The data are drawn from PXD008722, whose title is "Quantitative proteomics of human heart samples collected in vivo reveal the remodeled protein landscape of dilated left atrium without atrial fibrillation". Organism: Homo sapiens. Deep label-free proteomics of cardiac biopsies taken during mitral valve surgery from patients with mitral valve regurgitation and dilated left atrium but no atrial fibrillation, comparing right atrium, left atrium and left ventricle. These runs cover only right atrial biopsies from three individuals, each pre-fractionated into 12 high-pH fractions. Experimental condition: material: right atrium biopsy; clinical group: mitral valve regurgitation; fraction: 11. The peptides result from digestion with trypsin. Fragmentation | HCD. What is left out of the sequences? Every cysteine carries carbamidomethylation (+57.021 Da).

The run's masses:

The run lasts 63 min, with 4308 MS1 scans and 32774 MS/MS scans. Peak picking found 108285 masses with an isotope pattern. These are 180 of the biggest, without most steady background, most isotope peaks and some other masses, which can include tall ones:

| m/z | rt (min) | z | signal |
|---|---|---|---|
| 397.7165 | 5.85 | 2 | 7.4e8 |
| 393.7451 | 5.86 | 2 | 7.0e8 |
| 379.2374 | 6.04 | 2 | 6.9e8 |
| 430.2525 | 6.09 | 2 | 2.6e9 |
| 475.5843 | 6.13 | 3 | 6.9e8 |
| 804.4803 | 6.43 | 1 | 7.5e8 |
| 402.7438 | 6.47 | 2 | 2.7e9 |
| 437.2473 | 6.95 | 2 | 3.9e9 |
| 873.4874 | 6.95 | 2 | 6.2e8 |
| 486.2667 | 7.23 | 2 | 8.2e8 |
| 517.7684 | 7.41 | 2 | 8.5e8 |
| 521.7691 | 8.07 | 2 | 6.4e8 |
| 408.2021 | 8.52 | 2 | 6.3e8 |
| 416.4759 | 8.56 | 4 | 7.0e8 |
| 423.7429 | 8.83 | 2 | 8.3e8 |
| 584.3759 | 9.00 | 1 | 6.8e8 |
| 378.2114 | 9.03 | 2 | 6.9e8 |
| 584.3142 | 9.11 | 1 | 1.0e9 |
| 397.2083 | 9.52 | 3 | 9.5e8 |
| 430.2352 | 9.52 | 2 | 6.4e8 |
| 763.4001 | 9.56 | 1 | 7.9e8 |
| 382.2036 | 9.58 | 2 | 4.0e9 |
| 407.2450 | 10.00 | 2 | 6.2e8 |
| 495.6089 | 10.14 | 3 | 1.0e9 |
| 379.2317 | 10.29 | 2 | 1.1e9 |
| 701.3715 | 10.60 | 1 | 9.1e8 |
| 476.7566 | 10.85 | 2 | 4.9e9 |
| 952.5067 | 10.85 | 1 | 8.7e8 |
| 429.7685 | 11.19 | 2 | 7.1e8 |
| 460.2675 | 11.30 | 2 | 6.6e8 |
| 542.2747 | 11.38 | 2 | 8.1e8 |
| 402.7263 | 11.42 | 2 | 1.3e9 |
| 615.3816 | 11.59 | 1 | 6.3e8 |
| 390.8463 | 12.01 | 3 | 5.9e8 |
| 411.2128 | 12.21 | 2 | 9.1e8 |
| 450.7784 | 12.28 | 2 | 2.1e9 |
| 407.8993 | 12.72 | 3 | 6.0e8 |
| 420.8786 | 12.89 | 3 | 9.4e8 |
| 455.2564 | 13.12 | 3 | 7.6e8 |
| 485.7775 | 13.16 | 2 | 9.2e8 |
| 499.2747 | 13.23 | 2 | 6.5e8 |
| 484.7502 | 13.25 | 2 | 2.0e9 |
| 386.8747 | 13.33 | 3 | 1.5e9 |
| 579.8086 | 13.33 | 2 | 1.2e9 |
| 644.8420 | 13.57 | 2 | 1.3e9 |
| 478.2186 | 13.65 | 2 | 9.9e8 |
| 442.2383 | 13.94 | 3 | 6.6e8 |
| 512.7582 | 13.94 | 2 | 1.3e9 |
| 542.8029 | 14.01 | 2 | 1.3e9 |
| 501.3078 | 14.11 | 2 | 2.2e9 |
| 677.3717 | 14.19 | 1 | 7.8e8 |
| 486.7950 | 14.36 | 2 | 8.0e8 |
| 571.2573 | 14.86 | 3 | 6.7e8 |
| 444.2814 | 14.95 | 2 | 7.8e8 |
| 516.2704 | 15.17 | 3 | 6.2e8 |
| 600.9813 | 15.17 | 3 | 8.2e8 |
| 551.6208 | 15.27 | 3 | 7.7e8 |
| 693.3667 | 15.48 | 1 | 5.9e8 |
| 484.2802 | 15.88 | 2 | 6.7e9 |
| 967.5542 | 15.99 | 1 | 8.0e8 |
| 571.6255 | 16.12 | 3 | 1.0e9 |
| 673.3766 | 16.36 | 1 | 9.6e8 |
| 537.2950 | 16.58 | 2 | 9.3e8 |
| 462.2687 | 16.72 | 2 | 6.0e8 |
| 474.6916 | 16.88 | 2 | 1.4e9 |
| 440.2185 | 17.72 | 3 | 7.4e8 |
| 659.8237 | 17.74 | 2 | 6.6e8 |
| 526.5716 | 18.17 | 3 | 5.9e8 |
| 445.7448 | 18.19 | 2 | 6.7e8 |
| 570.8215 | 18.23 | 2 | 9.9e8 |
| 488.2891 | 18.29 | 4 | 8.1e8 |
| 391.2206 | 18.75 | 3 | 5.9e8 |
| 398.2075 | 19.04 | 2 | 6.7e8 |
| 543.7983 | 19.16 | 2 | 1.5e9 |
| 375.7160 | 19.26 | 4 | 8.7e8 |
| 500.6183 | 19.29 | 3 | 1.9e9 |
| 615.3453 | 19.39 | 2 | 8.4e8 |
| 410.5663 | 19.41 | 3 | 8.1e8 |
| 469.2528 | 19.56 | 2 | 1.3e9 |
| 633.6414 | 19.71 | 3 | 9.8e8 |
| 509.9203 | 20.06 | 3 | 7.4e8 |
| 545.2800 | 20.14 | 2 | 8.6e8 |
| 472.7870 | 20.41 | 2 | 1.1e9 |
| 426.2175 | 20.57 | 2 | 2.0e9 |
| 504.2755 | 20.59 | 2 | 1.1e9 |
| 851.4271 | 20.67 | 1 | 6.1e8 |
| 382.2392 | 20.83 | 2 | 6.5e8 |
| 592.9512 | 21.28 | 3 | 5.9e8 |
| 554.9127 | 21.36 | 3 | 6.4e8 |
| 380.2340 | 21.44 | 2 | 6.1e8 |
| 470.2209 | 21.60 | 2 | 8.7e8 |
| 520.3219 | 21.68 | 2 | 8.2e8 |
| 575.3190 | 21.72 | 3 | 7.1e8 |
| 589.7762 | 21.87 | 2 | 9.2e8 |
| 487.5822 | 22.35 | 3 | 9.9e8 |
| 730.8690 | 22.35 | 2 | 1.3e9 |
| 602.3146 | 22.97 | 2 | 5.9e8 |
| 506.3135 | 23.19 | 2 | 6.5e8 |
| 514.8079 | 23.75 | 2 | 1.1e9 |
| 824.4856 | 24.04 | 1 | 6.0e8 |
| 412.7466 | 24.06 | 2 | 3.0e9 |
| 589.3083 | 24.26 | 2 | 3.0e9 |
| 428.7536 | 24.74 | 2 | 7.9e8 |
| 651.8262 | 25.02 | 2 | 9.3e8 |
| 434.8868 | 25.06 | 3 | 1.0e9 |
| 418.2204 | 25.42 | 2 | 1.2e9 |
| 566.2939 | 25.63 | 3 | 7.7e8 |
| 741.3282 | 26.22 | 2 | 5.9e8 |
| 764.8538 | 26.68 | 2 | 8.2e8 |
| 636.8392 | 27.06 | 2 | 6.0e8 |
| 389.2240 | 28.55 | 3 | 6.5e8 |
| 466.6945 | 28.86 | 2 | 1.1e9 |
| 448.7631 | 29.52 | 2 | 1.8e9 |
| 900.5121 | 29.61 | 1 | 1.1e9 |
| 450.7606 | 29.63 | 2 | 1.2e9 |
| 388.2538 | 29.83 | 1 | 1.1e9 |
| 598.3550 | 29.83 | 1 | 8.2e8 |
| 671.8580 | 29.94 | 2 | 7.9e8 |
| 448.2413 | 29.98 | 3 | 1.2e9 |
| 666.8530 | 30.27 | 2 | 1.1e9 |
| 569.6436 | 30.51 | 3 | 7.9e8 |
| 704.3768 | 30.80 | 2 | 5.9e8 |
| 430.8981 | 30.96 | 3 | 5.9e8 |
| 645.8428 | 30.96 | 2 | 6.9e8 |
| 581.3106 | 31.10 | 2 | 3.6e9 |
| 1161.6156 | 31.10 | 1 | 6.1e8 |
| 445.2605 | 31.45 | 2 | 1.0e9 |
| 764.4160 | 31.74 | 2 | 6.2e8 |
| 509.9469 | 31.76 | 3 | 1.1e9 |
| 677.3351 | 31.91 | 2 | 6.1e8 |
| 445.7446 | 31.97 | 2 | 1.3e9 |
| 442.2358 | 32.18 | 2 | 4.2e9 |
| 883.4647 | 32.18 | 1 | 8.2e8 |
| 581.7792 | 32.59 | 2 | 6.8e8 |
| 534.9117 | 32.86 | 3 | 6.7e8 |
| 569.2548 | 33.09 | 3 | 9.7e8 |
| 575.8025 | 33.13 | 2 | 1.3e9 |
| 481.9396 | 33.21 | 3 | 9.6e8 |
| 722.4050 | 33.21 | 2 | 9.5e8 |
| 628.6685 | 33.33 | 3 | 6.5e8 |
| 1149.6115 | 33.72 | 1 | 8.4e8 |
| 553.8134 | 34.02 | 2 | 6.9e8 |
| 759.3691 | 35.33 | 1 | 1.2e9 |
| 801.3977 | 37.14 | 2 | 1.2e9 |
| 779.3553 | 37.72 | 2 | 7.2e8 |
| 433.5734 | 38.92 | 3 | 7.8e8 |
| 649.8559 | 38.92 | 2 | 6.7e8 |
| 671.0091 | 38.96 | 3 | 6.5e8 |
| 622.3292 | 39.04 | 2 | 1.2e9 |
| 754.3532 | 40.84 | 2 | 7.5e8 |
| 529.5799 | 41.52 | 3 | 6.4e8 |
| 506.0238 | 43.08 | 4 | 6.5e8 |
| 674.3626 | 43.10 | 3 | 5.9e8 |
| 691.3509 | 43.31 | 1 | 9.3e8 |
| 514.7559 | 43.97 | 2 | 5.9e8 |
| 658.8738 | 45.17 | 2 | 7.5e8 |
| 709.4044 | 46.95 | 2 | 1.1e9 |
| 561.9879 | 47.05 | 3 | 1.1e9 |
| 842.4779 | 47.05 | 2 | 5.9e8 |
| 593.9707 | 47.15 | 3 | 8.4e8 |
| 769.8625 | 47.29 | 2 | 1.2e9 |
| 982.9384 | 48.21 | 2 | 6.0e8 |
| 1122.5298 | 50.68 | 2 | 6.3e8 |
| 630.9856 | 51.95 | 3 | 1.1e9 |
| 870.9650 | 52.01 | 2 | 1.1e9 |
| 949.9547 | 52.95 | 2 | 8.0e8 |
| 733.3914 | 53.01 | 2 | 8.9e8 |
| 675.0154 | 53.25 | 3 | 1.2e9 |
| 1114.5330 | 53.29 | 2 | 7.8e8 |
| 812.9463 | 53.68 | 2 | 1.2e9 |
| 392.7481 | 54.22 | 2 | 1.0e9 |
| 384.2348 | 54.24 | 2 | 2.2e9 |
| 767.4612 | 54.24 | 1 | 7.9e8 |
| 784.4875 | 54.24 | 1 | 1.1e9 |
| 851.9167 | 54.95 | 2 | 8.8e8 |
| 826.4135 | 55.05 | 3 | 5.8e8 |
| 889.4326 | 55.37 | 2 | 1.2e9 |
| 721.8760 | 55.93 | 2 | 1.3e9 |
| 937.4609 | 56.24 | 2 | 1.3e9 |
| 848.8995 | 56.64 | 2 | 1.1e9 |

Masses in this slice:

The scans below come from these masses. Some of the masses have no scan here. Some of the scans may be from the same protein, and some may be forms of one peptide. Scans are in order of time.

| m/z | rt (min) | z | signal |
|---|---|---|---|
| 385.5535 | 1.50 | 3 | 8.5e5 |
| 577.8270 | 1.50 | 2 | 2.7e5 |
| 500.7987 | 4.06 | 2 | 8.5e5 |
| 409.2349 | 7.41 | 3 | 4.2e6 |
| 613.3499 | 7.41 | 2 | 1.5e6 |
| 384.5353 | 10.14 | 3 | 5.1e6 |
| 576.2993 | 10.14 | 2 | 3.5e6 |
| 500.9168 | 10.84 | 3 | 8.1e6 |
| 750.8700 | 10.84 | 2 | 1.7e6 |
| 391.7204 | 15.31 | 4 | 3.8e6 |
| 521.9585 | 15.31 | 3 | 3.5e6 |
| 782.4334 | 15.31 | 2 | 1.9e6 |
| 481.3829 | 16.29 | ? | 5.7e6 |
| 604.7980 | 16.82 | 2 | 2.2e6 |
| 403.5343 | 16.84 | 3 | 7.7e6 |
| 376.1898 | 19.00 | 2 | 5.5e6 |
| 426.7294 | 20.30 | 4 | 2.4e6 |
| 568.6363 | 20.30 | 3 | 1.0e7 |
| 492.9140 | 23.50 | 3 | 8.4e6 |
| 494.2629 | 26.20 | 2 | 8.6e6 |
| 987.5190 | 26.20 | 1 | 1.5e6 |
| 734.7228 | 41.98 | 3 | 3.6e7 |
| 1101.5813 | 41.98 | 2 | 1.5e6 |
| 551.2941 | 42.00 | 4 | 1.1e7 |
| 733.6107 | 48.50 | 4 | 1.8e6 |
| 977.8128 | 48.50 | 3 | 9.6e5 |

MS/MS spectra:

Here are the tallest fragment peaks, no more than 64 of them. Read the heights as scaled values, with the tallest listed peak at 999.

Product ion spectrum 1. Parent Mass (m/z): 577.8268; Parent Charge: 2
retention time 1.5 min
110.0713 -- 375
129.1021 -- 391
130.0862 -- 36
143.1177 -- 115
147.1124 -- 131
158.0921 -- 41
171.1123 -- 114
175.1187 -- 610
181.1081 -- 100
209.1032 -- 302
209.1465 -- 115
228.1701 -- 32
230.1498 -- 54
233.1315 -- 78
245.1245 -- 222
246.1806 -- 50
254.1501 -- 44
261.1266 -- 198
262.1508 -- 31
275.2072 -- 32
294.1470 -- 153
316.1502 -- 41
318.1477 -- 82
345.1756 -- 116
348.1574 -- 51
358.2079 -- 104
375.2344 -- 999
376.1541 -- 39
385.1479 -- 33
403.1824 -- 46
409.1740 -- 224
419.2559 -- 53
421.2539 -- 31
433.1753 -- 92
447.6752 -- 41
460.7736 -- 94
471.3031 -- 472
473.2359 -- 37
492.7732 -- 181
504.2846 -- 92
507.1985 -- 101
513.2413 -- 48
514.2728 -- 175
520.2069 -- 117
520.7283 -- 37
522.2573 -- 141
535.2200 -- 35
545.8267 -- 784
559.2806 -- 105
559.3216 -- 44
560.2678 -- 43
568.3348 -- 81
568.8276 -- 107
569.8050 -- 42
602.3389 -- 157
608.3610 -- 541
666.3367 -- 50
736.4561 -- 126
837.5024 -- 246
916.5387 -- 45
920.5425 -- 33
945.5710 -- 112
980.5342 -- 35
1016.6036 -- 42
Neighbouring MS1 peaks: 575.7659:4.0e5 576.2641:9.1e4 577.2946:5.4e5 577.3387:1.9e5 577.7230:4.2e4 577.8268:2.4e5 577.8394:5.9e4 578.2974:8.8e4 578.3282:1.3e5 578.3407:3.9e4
Identified fragments:
y1+ 175.1187
y4+ 471.3031
y5+ 608.3610
y6+ 736.4561
y7+ 837.5024
y7++ 419.2559
y8++ 492.7732
b2+ 171.1123
b3+ 318.1477
b9+ 980.5342
y1-NH3+ 158.0921
y8-CH4SO+ 920.5425
y8-CH4SO++ 460.7736
b3-CH4SO+ 254.1501
b6-H2O+ 666.3367
b9-CH4SO+ 916.5387
a2+ 143.1177
p-CH4SO++ 545.8267
imm(H) 110.0713
Suggested sequence: GLM[+15.9949]TKHPAKR
Certainty: secure

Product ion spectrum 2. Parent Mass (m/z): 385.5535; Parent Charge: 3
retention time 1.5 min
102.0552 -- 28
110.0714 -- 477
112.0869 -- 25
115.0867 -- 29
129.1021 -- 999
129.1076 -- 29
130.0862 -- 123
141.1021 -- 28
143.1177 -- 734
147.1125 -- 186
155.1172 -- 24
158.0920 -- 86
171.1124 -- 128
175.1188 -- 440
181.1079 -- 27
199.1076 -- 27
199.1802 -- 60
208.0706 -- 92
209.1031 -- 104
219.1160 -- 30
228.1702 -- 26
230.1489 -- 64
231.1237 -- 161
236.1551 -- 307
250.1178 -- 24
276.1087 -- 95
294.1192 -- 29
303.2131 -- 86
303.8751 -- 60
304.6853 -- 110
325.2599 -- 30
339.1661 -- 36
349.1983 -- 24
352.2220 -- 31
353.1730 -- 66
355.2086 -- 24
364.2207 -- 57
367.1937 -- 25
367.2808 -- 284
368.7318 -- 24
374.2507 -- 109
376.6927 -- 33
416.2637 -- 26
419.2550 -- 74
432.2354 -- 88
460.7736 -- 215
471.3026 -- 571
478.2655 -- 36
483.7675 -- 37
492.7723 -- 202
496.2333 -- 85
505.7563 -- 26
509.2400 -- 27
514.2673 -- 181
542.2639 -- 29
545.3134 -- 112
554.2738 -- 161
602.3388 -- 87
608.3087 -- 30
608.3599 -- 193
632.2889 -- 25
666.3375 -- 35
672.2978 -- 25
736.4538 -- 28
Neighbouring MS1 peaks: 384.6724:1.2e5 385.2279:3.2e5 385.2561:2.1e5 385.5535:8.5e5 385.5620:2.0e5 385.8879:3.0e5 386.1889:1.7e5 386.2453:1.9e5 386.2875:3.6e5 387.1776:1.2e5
Same neutral mass as scan 1, in a different charge state and at about the same time. The peaks in common include that scan's b2+, y1+, y4+, y5+, y6+, y7++ and y8++.
Identified fragments:
y1+ 175.1188
y2+ 303.2131
y3+ 374.2507
y4+ 471.3026
y4++ 236.1551
y5+ 608.3599
y5++ 304.6853
y6+ 736.4538
y6++ 368.7318
y7++ 419.2550
y8++ 492.7723
b2+ 171.1124
y1-NH3+ 158.0920
y8-CH4SO++ 460.7736
y8-H2O++ 483.7675
b6-H2O+ 666.3375
a2+ 143.1177
p-CH4SO+++ 364.2207
internal-TK 230.1489
imm(H) 110.0714
imm(R-NH3) 112.0869
Suggested sequence: GLM[+15.9949]TKHPAKR
Certainty: secure

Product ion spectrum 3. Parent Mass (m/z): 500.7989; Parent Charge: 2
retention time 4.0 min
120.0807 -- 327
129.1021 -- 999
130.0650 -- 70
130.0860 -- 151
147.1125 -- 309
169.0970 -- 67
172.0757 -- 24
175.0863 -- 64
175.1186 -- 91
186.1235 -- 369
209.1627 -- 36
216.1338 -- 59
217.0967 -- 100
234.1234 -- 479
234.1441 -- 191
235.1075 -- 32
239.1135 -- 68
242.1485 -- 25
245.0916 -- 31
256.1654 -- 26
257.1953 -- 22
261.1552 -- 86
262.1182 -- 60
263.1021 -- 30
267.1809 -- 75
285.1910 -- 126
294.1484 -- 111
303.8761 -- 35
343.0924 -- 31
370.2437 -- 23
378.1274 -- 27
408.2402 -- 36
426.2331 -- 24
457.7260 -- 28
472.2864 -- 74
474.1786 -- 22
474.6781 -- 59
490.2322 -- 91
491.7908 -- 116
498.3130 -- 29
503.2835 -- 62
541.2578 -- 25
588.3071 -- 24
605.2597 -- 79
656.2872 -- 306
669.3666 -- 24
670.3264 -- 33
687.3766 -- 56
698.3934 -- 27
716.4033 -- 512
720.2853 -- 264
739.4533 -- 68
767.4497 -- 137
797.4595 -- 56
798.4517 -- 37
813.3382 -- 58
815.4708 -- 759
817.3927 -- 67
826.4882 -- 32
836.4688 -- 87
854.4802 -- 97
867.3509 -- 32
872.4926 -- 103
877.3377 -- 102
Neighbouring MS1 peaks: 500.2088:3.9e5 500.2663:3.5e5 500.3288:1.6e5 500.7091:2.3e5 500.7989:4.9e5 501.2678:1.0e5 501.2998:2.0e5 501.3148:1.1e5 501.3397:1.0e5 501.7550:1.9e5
Identified fragments:
y1+ 147.1125
y2+ 234.1441
y5+ 503.2835
y7+ 716.4033
y8+ 815.4708
y8++ 408.2402
y9++ 472.2864
b2+ 186.1235
b3+ 285.1910
b5+ 498.3130
b8+ 767.4497
b9+ 854.4802
y1-H2O+ 129.1021
y1-NH3+ 130.0860
y2-H2O+ 216.1338
y7-H2O+ 698.3934
y8-H2O+ 797.4595
y8-NH3+ 798.4517
b2-NH3+ 169.0970
b3-H2O+ 267.1809
b9-H2O+ 836.4688
a3+ 257.1953
a8+ 739.4533
a9+ 826.4882
p-H2O++ 491.7908
Suggested sequence: GKVGRPTASK
Certainty: secure

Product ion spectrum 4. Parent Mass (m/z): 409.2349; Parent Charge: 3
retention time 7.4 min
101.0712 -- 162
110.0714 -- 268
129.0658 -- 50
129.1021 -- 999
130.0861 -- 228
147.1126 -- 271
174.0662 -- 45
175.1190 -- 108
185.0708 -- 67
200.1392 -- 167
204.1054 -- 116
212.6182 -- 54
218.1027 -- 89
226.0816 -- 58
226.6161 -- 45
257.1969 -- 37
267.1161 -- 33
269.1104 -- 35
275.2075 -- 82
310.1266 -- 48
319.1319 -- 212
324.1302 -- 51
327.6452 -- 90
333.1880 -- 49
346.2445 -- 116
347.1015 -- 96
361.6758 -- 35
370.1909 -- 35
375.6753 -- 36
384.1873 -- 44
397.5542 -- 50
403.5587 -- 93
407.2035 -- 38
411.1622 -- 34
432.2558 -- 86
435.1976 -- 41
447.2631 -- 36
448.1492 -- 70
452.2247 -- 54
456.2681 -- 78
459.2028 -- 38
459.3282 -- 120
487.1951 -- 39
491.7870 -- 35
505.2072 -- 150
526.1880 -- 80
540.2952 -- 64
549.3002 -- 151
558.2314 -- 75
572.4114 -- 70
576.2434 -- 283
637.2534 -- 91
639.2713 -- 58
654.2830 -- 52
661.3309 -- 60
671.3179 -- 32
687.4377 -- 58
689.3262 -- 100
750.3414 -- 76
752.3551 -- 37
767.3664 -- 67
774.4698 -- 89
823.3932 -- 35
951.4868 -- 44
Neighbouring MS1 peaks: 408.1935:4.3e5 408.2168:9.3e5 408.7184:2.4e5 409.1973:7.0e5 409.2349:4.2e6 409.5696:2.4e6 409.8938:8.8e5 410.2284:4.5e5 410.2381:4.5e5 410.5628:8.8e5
Identified fragments:
y1+ 147.1126
y2+ 275.2075
y3+ 346.2445
y4+ 459.3282
y5+ 572.4114
y6+ 687.4377
y7+ 774.4698
y8++ 456.2681
y9++ 491.7870
y10++ 549.3002
b4+ 452.2247
b4++ 226.6161
b6+ 654.2830
b6++ 327.6452
b7+ 767.3664
b7++ 384.1873
b9+ 951.4868
b10++ 540.2952
y1-H2O+ 129.1021
y1-NH3+ 130.0861
y2-H2O+ 257.1969
y8-H2O++ 447.2631
b4-NH3+ 435.1976
b4-NH3++ 218.1027
b6-NH3+ 637.2534
b6-NH3++ 319.1319
b7-NH3+ 750.3414
b7-NH3++ 375.6753
p-NH3+++ 403.5587
internal-AK 200.1392
internal-DAH 324.1302
internal-DAHS 411.1622
imm(H) 110.0714
Suggested sequence: KDAHSN[+0.9840]LLAKK
Certainty: secure

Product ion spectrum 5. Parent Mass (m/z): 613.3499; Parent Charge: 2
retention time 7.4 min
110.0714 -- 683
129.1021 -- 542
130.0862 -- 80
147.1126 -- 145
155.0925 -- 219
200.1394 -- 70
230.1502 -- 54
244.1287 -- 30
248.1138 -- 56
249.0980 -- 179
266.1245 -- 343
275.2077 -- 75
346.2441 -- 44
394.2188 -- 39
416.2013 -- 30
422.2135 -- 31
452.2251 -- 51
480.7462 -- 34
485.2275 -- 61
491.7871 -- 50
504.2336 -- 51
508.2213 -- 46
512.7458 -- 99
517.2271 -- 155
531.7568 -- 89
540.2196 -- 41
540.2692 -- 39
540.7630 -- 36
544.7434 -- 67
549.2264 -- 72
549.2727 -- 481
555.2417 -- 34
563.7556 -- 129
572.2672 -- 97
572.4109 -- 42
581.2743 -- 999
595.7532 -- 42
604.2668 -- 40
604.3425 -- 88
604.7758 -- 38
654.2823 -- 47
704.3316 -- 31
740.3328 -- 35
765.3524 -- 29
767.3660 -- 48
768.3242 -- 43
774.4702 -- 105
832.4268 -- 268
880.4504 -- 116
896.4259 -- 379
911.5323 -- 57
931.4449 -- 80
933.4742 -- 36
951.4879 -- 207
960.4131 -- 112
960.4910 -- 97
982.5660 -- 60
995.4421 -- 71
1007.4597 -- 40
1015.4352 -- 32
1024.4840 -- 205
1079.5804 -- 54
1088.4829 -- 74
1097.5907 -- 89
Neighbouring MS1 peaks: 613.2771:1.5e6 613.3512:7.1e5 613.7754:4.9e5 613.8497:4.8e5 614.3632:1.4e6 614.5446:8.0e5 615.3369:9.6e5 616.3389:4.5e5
The same neutral mass as scan 4, at another charge and at about the same time. Shared peaks include scan 4's b7+, b9+, y1+, y2+, y3+, y5+, y7+ and y9++.
Identified fragments:
y1+ 147.1126
y2+ 275.2077
y3+ 346.2441
y5+ 572.4109
y7+ 774.4702
y8+ 911.5323
y9+ 982.5660
y9++ 491.7871
y10+ 1097.5907
b2+ 244.1287
b4+ 452.2251
b6+ 654.2823
b7+ 767.3660
b8+ 880.4504
b9+ 951.4879
b10+ 1079.5804
y1-H2O+ 129.1021
y1-NH3+ 130.0862
b9-H2O+ 933.4742
p-H2O++ 604.3425
imm(H) 110.0714
Suggested sequence: KDAHSN[+0.9840]LLAKK
Certainty: secure

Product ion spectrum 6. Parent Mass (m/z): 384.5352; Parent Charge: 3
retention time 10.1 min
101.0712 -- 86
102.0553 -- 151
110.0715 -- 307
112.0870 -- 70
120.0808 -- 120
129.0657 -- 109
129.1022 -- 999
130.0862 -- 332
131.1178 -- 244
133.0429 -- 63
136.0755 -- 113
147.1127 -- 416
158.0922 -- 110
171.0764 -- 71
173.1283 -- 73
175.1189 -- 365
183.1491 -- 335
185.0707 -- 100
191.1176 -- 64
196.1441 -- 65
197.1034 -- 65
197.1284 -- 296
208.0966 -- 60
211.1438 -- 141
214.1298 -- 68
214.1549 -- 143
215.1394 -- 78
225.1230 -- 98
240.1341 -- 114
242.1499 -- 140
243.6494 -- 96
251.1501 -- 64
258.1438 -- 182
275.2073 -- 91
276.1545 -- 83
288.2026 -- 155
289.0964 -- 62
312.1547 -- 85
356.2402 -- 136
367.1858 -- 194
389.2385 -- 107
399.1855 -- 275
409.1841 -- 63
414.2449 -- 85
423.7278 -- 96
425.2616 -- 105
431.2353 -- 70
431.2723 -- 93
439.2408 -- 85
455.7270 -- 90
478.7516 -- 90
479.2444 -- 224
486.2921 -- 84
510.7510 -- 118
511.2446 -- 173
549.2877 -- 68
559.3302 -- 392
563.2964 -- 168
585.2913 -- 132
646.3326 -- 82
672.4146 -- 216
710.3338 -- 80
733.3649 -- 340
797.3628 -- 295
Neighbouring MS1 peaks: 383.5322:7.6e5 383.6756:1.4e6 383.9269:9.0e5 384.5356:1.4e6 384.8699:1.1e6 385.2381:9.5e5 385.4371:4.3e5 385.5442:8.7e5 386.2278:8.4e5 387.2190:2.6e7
Identified fragments:
y1+ 147.1127
y2+ 275.2073
y4+ 563.2964
y5+ 710.3338
y6+ 797.3628
y6++ 399.1855
y7++ 455.7270
b2+ 242.1499
y1-H2O+ 129.1022
y1-NH3+ 130.0862
y5-CH4SO+ 646.3326
y6-CH4SO+ 733.3649
y6-CH4SO++ 367.1858
y7-CH4SO++ 423.7278
y8-H2O++ 510.7510
y8-NH3++ 511.2446
b2-NH3+ 225.1230
a2+ 214.1549
imm(Q) 101.0712
imm(C(cam)) 133.0429
Suggested sequence: LQISM[+15.9949]CQKK
Certainty: secure

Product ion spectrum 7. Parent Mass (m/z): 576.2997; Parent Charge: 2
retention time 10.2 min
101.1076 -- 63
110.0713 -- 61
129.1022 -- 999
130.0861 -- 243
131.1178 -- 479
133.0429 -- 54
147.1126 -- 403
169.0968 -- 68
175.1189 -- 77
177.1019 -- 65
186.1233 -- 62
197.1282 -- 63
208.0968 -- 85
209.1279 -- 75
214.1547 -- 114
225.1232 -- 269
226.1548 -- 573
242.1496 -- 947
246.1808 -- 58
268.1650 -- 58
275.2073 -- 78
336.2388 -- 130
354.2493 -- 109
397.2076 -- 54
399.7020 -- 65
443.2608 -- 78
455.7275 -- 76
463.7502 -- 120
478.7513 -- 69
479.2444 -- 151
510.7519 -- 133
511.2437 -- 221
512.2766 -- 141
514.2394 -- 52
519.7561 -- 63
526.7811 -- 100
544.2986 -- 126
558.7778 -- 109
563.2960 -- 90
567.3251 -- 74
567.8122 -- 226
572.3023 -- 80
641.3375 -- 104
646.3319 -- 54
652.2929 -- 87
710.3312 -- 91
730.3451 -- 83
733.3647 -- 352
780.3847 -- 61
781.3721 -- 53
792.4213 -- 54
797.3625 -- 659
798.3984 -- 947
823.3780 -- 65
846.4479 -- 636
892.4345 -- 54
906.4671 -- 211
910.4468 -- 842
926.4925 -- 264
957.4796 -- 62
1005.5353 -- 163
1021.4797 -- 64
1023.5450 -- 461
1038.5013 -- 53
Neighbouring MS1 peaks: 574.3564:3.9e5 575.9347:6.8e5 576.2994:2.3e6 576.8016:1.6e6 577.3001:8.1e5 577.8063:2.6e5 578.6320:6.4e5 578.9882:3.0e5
The same neutral mass as scan 6, at another charge and at about the same time. Shared peaks include scan 6's b2+, y1+, y2+, y4+, y5+, y6+ and y7++.
Identified fragments:
y1+ 147.1126
y2+ 275.2073
y4+ 563.2960
y5+ 710.3312
y6+ 797.3625
y7+ 910.4468
y7++ 455.7275
y8+ 1038.5013
y8++ 519.7561
b2+ 242.1496
y1-H2O+ 129.1022
y1-NH3+ 130.0861
y5-CH4SO+ 646.3319
y6-CH4SO+ 733.3647
y7-CH4SO+ 846.4479
y7-H2O+ 892.4345
y8-NH3+ 1021.4797
y8-H2O++ 510.7519
y8-NH3++ 511.2437
b2-NH3+ 225.1232
a2+ 214.1547
p-CH4SO++ 544.2986
imm(K) 101.1076
imm(C(cam)) 133.0429
Suggested sequence: LQISM[+15.9949]CQKK
Certainty: secure

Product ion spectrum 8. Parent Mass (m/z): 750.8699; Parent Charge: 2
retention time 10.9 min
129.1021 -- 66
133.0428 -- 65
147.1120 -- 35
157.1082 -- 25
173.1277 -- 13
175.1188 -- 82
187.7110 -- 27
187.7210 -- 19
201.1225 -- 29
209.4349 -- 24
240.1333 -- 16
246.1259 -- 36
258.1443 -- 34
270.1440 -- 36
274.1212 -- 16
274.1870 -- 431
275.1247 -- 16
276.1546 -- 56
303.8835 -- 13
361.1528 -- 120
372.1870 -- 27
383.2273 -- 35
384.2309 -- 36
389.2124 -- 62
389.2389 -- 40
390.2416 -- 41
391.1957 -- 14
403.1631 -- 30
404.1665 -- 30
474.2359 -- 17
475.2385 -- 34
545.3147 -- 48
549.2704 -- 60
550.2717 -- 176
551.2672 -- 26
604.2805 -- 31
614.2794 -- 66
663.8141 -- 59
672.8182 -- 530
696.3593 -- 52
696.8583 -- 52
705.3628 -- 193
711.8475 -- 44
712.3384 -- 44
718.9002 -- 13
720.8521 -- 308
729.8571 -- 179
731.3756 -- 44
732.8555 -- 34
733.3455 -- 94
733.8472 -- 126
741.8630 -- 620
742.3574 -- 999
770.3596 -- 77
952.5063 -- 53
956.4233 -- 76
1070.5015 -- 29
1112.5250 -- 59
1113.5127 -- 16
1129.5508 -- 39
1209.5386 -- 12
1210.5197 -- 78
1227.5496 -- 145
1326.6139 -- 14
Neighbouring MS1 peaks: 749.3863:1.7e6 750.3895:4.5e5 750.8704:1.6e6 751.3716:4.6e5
Identified fragments:
y1+ 175.1188
y2+ 274.1870
y3+ 389.2124
y4+ 545.3147
y6+ 731.3756
y12++ 672.8182
b7+ 770.3596
b9+ 956.4233
b10+ 1112.5250
b11+ 1227.5496
b11++ 614.2794
b12+ 1326.6139
b12++ 663.8141
y1-H2O+ 157.1082
y3-NH3+ 372.1870
b11-H2O+ 1209.5386
b11-NH3+ 1210.5197
p-H2O++ 741.8630
p-NH3++ 742.3574
imm(C(cam)) 133.0428
Suggested sequence: RLGCGPEGERDVR
Certainty: secure

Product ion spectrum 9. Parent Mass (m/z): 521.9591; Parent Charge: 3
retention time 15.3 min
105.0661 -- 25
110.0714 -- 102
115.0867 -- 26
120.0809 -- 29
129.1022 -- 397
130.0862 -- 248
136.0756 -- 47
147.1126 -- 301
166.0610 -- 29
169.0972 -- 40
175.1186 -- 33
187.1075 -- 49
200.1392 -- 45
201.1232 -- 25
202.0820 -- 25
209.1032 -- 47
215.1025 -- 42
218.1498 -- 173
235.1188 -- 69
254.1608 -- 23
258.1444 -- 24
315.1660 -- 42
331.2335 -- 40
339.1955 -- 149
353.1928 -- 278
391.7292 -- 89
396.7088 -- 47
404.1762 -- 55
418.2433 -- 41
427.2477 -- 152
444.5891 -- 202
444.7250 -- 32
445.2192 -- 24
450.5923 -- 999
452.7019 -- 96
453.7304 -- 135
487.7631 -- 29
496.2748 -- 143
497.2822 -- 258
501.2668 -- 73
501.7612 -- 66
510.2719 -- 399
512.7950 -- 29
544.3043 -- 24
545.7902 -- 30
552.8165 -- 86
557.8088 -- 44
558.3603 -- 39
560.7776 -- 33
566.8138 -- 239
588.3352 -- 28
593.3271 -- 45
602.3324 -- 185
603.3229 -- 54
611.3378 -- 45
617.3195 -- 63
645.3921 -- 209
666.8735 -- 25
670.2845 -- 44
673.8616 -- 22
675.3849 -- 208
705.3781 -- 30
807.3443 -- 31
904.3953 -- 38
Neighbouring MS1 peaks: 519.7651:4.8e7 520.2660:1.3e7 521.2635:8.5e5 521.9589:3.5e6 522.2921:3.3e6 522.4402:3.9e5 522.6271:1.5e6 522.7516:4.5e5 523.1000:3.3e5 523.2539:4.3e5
Identified fragments:
y1+ 147.1126
y2+ 218.1498
y3+ 331.2335
y5+ 558.3603
y6+ 645.3921
y7++ 391.7292
y8++ 427.2477
y12++ 675.3849
y12+++ 450.5923
b2+ 215.1025
b10++ 560.7776
b11++ 617.3195
b12++ 673.8616
y1-H2O+ 129.1022
y1-NH3+ 130.0862
y2-H2O+ 200.1392
y2-NH3+ 201.1232
y8-H2O++ 418.2433
y12-NH3++ 666.8735
a2+ 187.1075
internal-KDA 315.1660
internal-DPRK 497.2822
internal-PRKDAH 705.3781
imm(H) 110.0714
Suggested sequence: VDPRKDAHSNLLAK
Certainty: secure

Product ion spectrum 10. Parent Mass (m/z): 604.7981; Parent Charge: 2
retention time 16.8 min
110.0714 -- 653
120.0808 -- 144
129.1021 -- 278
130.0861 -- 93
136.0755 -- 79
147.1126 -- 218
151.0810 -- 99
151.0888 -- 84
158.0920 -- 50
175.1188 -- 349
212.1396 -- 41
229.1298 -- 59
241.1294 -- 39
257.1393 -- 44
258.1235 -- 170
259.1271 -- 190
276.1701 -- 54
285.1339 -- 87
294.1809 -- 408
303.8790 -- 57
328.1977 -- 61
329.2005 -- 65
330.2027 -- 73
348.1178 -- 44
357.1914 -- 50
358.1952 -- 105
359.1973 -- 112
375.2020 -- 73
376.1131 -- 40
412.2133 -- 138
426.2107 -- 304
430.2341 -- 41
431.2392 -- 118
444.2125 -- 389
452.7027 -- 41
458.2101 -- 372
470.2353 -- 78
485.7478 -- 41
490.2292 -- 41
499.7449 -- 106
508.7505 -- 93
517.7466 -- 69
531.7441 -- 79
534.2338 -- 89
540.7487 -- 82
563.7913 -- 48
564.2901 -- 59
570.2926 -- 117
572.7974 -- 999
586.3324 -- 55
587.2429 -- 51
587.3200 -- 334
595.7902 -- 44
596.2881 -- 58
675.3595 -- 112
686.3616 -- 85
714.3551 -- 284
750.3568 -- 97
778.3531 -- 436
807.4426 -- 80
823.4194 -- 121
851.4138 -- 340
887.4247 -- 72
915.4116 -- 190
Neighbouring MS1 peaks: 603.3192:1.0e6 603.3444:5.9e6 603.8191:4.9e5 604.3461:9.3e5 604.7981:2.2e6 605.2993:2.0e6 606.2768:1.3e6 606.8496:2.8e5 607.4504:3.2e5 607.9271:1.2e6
Identified fragments:
y1+ 147.1126
y2+ 294.1809
y3+ 431.2392
y5+ 675.3595
b4+ 534.2338
b6+ 778.3531
b7+ 915.4116
b7++ 458.2101
b8++ 531.7441
y1-H2O+ 129.1021
y1-NH3+ 130.0861
y2-H2O+ 276.1701
b2-NH3+ 241.1294
b4-CH4SO+ 470.2353
b6-CH4SO+ 714.3551
b7-CH4SO+ 851.4138
a6+ 750.3568
p-CH4SO++ 572.7974
p-H2O++ 595.7902
p-NH3++ 596.2881
imm(H) 110.0714
imm(F) 120.0808
Suggested sequence: TRM[+15.9949]EPFHFK
Certainty: secure

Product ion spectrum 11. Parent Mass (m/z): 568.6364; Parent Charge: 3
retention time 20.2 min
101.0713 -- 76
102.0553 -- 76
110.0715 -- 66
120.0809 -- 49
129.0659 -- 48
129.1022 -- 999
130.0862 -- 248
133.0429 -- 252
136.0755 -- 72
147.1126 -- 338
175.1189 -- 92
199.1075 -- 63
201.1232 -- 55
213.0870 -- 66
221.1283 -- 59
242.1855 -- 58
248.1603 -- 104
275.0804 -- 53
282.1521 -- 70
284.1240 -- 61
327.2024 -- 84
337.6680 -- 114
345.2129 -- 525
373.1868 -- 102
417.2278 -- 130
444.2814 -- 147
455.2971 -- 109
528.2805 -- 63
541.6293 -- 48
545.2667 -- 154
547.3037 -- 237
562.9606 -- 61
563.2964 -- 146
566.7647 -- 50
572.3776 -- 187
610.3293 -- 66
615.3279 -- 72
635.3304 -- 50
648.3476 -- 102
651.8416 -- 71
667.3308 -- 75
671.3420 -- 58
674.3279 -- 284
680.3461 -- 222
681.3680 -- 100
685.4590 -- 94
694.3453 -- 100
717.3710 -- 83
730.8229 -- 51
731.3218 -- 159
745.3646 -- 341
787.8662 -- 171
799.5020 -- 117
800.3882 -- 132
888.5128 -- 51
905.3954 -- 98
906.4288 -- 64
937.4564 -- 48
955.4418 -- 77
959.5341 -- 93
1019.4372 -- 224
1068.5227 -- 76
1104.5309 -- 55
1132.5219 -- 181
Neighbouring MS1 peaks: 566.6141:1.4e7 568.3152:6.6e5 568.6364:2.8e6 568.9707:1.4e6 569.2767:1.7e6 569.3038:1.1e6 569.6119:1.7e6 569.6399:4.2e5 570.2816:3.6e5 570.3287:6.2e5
Identified fragments:
y1+ 147.1126
y2+ 248.1603
y3+ 345.2129
y4+ 444.2814
y5+ 572.3776
y6+ 685.4590
y7+ 799.5020
y8+ 959.5341
b3+ 417.2278
b5+ 674.3279
b5++ 337.6680
b6+ 745.3646
b6++ 373.1868
b7+ 905.3954
b8+ 1019.4372
b9+ 1132.5219
b9++ 566.7647
b11++ 680.3461
y1-H2O+ 129.1022
y1-NH3+ 130.0862
y3-H2O+ 327.2024
y11-H2O++ 635.3304
b5-CH4SO+ 610.3293
b6-CH4SO+ 681.3680
b8-CH4SO+ 955.4418
b9-CH4SO+ 1068.5227
b11-H2O++ 671.3420
a6+ 717.3710
a9+ 1104.5309
p-CH4SO+++ 547.3037
p-NH3+++ 562.9606
internal-PT 199.1075
internal-IK 242.1855
internal-CN 275.0804
internal-NIKV 455.2971
imm(Q) 101.0713
imm(E) 102.0553
imm(C(cam)) 133.0429
Suggested sequence: RLM[+15.9949]EQACNIKVPTK
Certainty: secure

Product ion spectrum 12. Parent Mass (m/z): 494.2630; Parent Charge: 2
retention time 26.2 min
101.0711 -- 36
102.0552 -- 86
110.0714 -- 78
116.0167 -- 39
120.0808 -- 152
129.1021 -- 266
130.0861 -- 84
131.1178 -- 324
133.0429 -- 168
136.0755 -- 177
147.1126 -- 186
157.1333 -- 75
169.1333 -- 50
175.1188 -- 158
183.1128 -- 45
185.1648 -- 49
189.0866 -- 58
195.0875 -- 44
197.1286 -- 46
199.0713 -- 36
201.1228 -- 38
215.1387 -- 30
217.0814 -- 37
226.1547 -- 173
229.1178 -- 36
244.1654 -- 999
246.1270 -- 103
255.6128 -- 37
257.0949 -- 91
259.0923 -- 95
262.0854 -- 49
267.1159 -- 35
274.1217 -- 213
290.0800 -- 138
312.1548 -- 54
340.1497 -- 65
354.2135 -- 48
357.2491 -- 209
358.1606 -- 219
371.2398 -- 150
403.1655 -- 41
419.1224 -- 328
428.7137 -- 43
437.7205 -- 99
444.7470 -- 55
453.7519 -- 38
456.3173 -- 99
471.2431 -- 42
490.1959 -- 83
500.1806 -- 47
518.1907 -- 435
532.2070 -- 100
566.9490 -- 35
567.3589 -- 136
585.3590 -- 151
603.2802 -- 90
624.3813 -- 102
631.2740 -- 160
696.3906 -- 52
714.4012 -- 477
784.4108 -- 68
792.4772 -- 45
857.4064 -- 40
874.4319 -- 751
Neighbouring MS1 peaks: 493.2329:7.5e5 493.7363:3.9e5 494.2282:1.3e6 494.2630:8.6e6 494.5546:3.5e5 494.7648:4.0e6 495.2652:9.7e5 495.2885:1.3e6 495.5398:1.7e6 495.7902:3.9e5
Identified fragments:
y1+ 147.1126
y2+ 244.1654
y3+ 357.2491
y4+ 456.3173
y5+ 585.3590
y6+ 714.4012
y7+ 874.4319
y7++ 437.7205
b2+ 274.1217
b3+ 403.1655
b4+ 532.2070
b5+ 631.2740
y1-H2O+ 129.1021
y1-NH3+ 130.0861
y2-H2O+ 226.1547
y6-H2O+ 696.3906
y7-NH3+ 857.4064
y7-H2O++ 428.7137
a2+ 246.1270
a5+ 603.2802
internal-EV-CO 201.1228
internal-EV 229.1178
internal-Q[+0.9840]E 259.0923
internal-CQ[+0.9840]-CO 262.0854
internal-CQ[+0.9840] 290.0800
internal-Q[+0.9840]EV-H2O 340.1497
internal-Q[+0.9840]EV 358.1606
internal-CQ[+0.9840]E 419.1224
internal-Q[+0.9840]EVL 471.2431
internal-CQ[+0.9840]EV 518.1907
imm(E) 102.0552
imm(C(cam)) 133.0429
Suggested sequence: ICQ[+0.9840]EVLPK
Certainty: secure

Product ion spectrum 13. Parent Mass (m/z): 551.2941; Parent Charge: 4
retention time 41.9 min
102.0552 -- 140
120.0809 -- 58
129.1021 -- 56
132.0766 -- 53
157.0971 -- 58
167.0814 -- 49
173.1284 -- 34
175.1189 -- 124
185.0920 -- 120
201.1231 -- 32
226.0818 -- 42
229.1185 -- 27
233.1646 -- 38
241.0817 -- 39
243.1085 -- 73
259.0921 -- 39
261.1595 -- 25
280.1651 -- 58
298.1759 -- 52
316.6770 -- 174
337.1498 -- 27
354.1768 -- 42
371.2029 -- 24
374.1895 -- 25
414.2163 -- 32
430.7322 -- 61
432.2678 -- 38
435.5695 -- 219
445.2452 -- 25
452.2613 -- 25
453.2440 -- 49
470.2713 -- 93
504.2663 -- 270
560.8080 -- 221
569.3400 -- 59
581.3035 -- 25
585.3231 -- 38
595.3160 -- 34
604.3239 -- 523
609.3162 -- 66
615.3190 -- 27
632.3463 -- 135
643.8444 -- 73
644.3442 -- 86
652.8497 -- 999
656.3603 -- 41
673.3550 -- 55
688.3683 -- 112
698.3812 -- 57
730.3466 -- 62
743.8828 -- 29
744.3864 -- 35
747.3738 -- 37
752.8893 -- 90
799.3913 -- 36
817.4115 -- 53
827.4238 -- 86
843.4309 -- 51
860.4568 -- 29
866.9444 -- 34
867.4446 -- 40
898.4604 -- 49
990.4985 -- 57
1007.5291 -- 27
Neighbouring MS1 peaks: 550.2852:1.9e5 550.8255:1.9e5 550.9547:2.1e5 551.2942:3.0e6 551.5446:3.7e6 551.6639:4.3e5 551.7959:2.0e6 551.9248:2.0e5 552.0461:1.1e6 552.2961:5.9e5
Identified fragments:
y1+ 175.1189
y3+ 432.2678
y5+ 632.3463
y5++ 316.6770
y6+ 747.3738
y6++ 374.1895
y7+ 860.4568
y7++ 430.7322
y8+ 1007.5291
y8++ 504.2663
y9++ 560.8080
y10++ 604.3239
y11++ 652.8497
y11+++ 435.5695
y12++ 688.3683
y13++ 752.8893
y14++ 817.4115
y15++ 866.9444
b2+ 243.1085
b3+ 371.2029
b4+ 470.2713
b5+ 569.3400
b6+ 698.3812
b7+ 827.4238
b7++ 414.2163
b8+ 898.4604
y5-NH3+ 615.3190
y6-NH3+ 730.3466
y7-NH3+ 843.4309
y8-NH3+ 990.4985
y10-H2O++ 595.3160
y11-H2O++ 643.8444
y13-H2O++ 743.8828
b2-NH3+ 226.0818
b3-NH3+ 354.1768
b4-H2O+ 452.2613
b4-NH3+ 453.2440
internal-PS-CO 157.0971
internal-PS-H2O 167.0814
internal-SI-CO 173.1284
internal-PS 185.0920
internal-SI 201.1231
internal-VE 229.1185
internal-IF-CO 233.1646
internal-EE-H2O 241.0817
internal-EE 259.0921
internal-IF 261.1595
internal-PSI-H2O 280.1651
internal-PSI 298.1759
internal-PSIF 445.2452
internal-PSIFLD 673.3550
imm(E) 102.0552
imm(F) 120.0809
y11-H2O++ 13C 644.3442
y13-H2O++ 13C 744.3864
y15++ 13C 867.4446
Suggested sequence: NQKVVEEAPSIFLDAETRR
Certainty: secure

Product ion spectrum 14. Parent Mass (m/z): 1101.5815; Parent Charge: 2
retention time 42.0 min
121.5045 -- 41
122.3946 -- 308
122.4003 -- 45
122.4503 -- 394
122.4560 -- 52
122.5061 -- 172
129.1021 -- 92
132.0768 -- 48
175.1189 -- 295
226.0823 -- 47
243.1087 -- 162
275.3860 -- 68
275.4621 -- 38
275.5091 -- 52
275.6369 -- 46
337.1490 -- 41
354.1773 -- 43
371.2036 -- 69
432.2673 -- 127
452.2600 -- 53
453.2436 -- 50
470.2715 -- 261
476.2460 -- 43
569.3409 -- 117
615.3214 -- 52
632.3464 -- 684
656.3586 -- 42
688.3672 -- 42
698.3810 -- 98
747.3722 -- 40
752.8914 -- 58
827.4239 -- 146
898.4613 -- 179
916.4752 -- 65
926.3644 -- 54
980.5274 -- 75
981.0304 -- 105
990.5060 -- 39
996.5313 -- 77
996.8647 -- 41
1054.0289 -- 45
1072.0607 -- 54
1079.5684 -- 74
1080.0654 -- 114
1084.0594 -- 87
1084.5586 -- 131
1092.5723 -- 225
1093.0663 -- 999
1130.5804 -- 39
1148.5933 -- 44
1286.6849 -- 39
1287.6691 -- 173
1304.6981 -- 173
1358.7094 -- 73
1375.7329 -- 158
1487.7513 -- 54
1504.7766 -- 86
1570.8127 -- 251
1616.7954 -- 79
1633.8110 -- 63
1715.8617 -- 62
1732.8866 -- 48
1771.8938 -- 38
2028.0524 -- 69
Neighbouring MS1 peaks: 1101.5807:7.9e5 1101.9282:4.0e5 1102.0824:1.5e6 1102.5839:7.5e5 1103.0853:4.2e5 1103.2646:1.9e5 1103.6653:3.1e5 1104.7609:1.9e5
Same neutral mass as scan 13, in a different charge state and at about the same time. Recurring here: scan 13's b7+, b8+, y1+, y3+, y5+, y6+, y12++ and y13++.
Identified fragments:
y1+ 175.1189
y3+ 432.2673
y5+ 632.3464
y6+ 747.3722
y11+ 1304.6981
y12+ 1375.7329
y12++ 688.3672
y13+ 1504.7766
y13++ 752.8914
y14+ 1633.8110
y15+ 1732.8866
y16++ 916.4752
y17++ 980.5274
b2+ 243.1087
b3+ 371.2036
b4+ 470.2715
b5+ 569.3409
b6+ 698.3810
b7+ 827.4239
b8+ 898.4613
b14+ 1570.8127
b18+ 2028.0524
y5-NH3+ 615.3214
y8-NH3+ 990.5060
y11-H2O+ 1286.6849
y11-NH3+ 1287.6691
y12-NH3+ 1358.7094
y13-NH3+ 1487.7513
y14-NH3+ 1616.7954
y15-NH3+ 1715.8617
b2-NH3+ 226.0823
b3-NH3+ 354.1773
b4-H2O+ 452.2600
b4-NH3+ 453.2436
p-H2O++ 1092.5723
p-NH3++ 1093.0663
y17++ 13C 981.0304
Suggested sequence: NQKVVEEAPSIFLDAETRR
Certainty: secure

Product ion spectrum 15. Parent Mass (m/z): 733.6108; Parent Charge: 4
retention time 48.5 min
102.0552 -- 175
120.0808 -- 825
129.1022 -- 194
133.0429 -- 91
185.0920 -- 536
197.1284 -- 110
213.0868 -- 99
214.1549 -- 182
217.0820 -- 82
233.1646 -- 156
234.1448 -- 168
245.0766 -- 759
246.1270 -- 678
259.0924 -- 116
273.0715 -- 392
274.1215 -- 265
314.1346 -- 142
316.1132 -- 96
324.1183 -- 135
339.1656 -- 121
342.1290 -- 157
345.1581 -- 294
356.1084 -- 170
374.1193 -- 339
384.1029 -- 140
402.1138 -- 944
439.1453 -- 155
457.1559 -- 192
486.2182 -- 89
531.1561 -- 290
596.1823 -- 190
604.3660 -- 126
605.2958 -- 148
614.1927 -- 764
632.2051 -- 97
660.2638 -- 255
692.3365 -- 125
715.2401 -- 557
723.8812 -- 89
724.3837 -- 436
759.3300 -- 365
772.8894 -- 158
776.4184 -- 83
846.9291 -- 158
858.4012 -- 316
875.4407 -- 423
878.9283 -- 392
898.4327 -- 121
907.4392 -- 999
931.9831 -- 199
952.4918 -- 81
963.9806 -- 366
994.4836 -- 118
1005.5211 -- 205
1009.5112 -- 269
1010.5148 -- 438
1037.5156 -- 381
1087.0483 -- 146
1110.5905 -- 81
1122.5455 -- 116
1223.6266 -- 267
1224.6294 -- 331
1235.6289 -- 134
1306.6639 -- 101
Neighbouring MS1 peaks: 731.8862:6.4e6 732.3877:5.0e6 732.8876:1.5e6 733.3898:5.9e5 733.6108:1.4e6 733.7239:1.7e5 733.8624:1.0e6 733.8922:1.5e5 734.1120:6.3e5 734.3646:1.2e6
Identified fragments:
y2+ 234.1448
y5+ 604.3660
y7+ 776.4184
y9+ 994.4836
y10+ 1122.5455
y11+ 1235.6289
y12+ 1306.6639
y14++ 772.8894
y16++ 878.9283
y17++ 907.4392
y17+++ 605.2958
y18++ 963.9806
y19++ 1037.5156
y20++ 1087.0483
b2+ 274.1215
b3+ 345.1581
b6+ 660.2638
b7+ 759.3300
b8+ 858.4012
y1-H2O+ 129.1022
y16-CH4SO++ 846.9291
y17-CH4SO++ 875.4407
y17-H2O++ 898.4327
y18-CH4SO++ 931.9831
y19-CH4SO++ 1005.5211
a1+ 133.0429
a2+ 246.1270
internal-PDT 314.1346
internal-AED 316.1132
imm(E) 102.0552
imm(F) 120.0808
Suggested sequence: CLAAEDVVFIGPDTHAIQAM[+15.9949]GDKIESK
Certainty: secure

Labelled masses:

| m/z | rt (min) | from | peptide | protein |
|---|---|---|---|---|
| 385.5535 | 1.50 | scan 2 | GLM[+15.9949]TKHPAKR | PRKCA |
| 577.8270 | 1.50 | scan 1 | GLM[+15.9949]TKHPAKR | PRKCA |
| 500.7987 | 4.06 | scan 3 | GKVGRPTASK | NUCKS1 |
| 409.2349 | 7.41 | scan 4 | KDAHSN[+0.9840]LLAKK | NIPSNAP2 |
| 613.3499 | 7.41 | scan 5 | KDAHSN[+0.9840]LLAKK | NIPSNAP2 |
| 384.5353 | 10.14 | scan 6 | LQISM[+15.9949]CQKK | FKBP5 |
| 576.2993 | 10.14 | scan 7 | LQISM[+15.9949]CQKK | FKBP5 |
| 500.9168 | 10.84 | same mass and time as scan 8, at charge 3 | RLGCGPEGERDVR | PRKCA |
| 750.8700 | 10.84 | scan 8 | RLGCGPEGERDVR | PRKCA |
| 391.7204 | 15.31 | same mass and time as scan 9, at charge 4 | VDPRKDAHSNLLAK | NIPSNAP2 |
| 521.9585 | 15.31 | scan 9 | VDPRKDAHSNLLAK | NIPSNAP2 |
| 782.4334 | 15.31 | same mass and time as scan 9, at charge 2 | VDPRKDAHSNLLAK | NIPSNAP2 |
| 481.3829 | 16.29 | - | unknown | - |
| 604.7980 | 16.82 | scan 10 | TRM[+15.9949]EPFHFK | SERPING1 |
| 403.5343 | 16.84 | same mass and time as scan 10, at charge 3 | TRM[+15.9949]EPFHFK | SERPING1 |
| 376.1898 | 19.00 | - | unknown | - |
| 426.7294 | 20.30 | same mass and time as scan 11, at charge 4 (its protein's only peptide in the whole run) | RLM[+15.9949]EQACNIKVPTK | RABGAP1L (rests on one peptide) |
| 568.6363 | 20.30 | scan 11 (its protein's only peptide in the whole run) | RLM[+15.9949]EQACNIKVPTK | RABGAP1L (rests on one peptide) |
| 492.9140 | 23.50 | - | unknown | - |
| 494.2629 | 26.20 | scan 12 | ICQ[+0.9840]EVLPK | NIPSNAP2 |
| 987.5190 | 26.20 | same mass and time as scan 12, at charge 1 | ICQ[+0.9840]EVLPK | NIPSNAP2 |
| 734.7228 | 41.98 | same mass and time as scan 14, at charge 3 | NQKVVEEAPSIFLDAETRR | PCCA |
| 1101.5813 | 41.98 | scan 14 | NQKVVEEAPSIFLDAETRR | PCCA |
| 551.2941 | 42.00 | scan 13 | NQKVVEEAPSIFLDAETRR | PCCA |
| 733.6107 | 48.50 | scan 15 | CLAAEDVVFIGPDTHAIQAM[+15.9949]GDKIESK | PCCA |
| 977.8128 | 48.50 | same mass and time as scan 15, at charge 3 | CLAAEDVVFIGPDTHAIQAM[+15.9949]GDKIESK | PCCA |

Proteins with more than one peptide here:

- Scans 1, 2 and 8: 2 peptides of Protein kinase C alpha type (PRKCA, P17252). These scans cover residues 571-592 of its 672 residues.
- Scans 4, 5, 9 and 12: 3 peptides of Protein NipSnap homolog 2 (NIPSNAP2, O75323). These scans cover residues 54-68 and 92-99 of its 286 residues.
- Scans 13, 14 and 15: 2 peptides of Propionyl-CoA carboxylase alpha chain, mitochondrial (PCCA, P05165). These scans cover residues 155-181 and 296-314 of its 728 residues.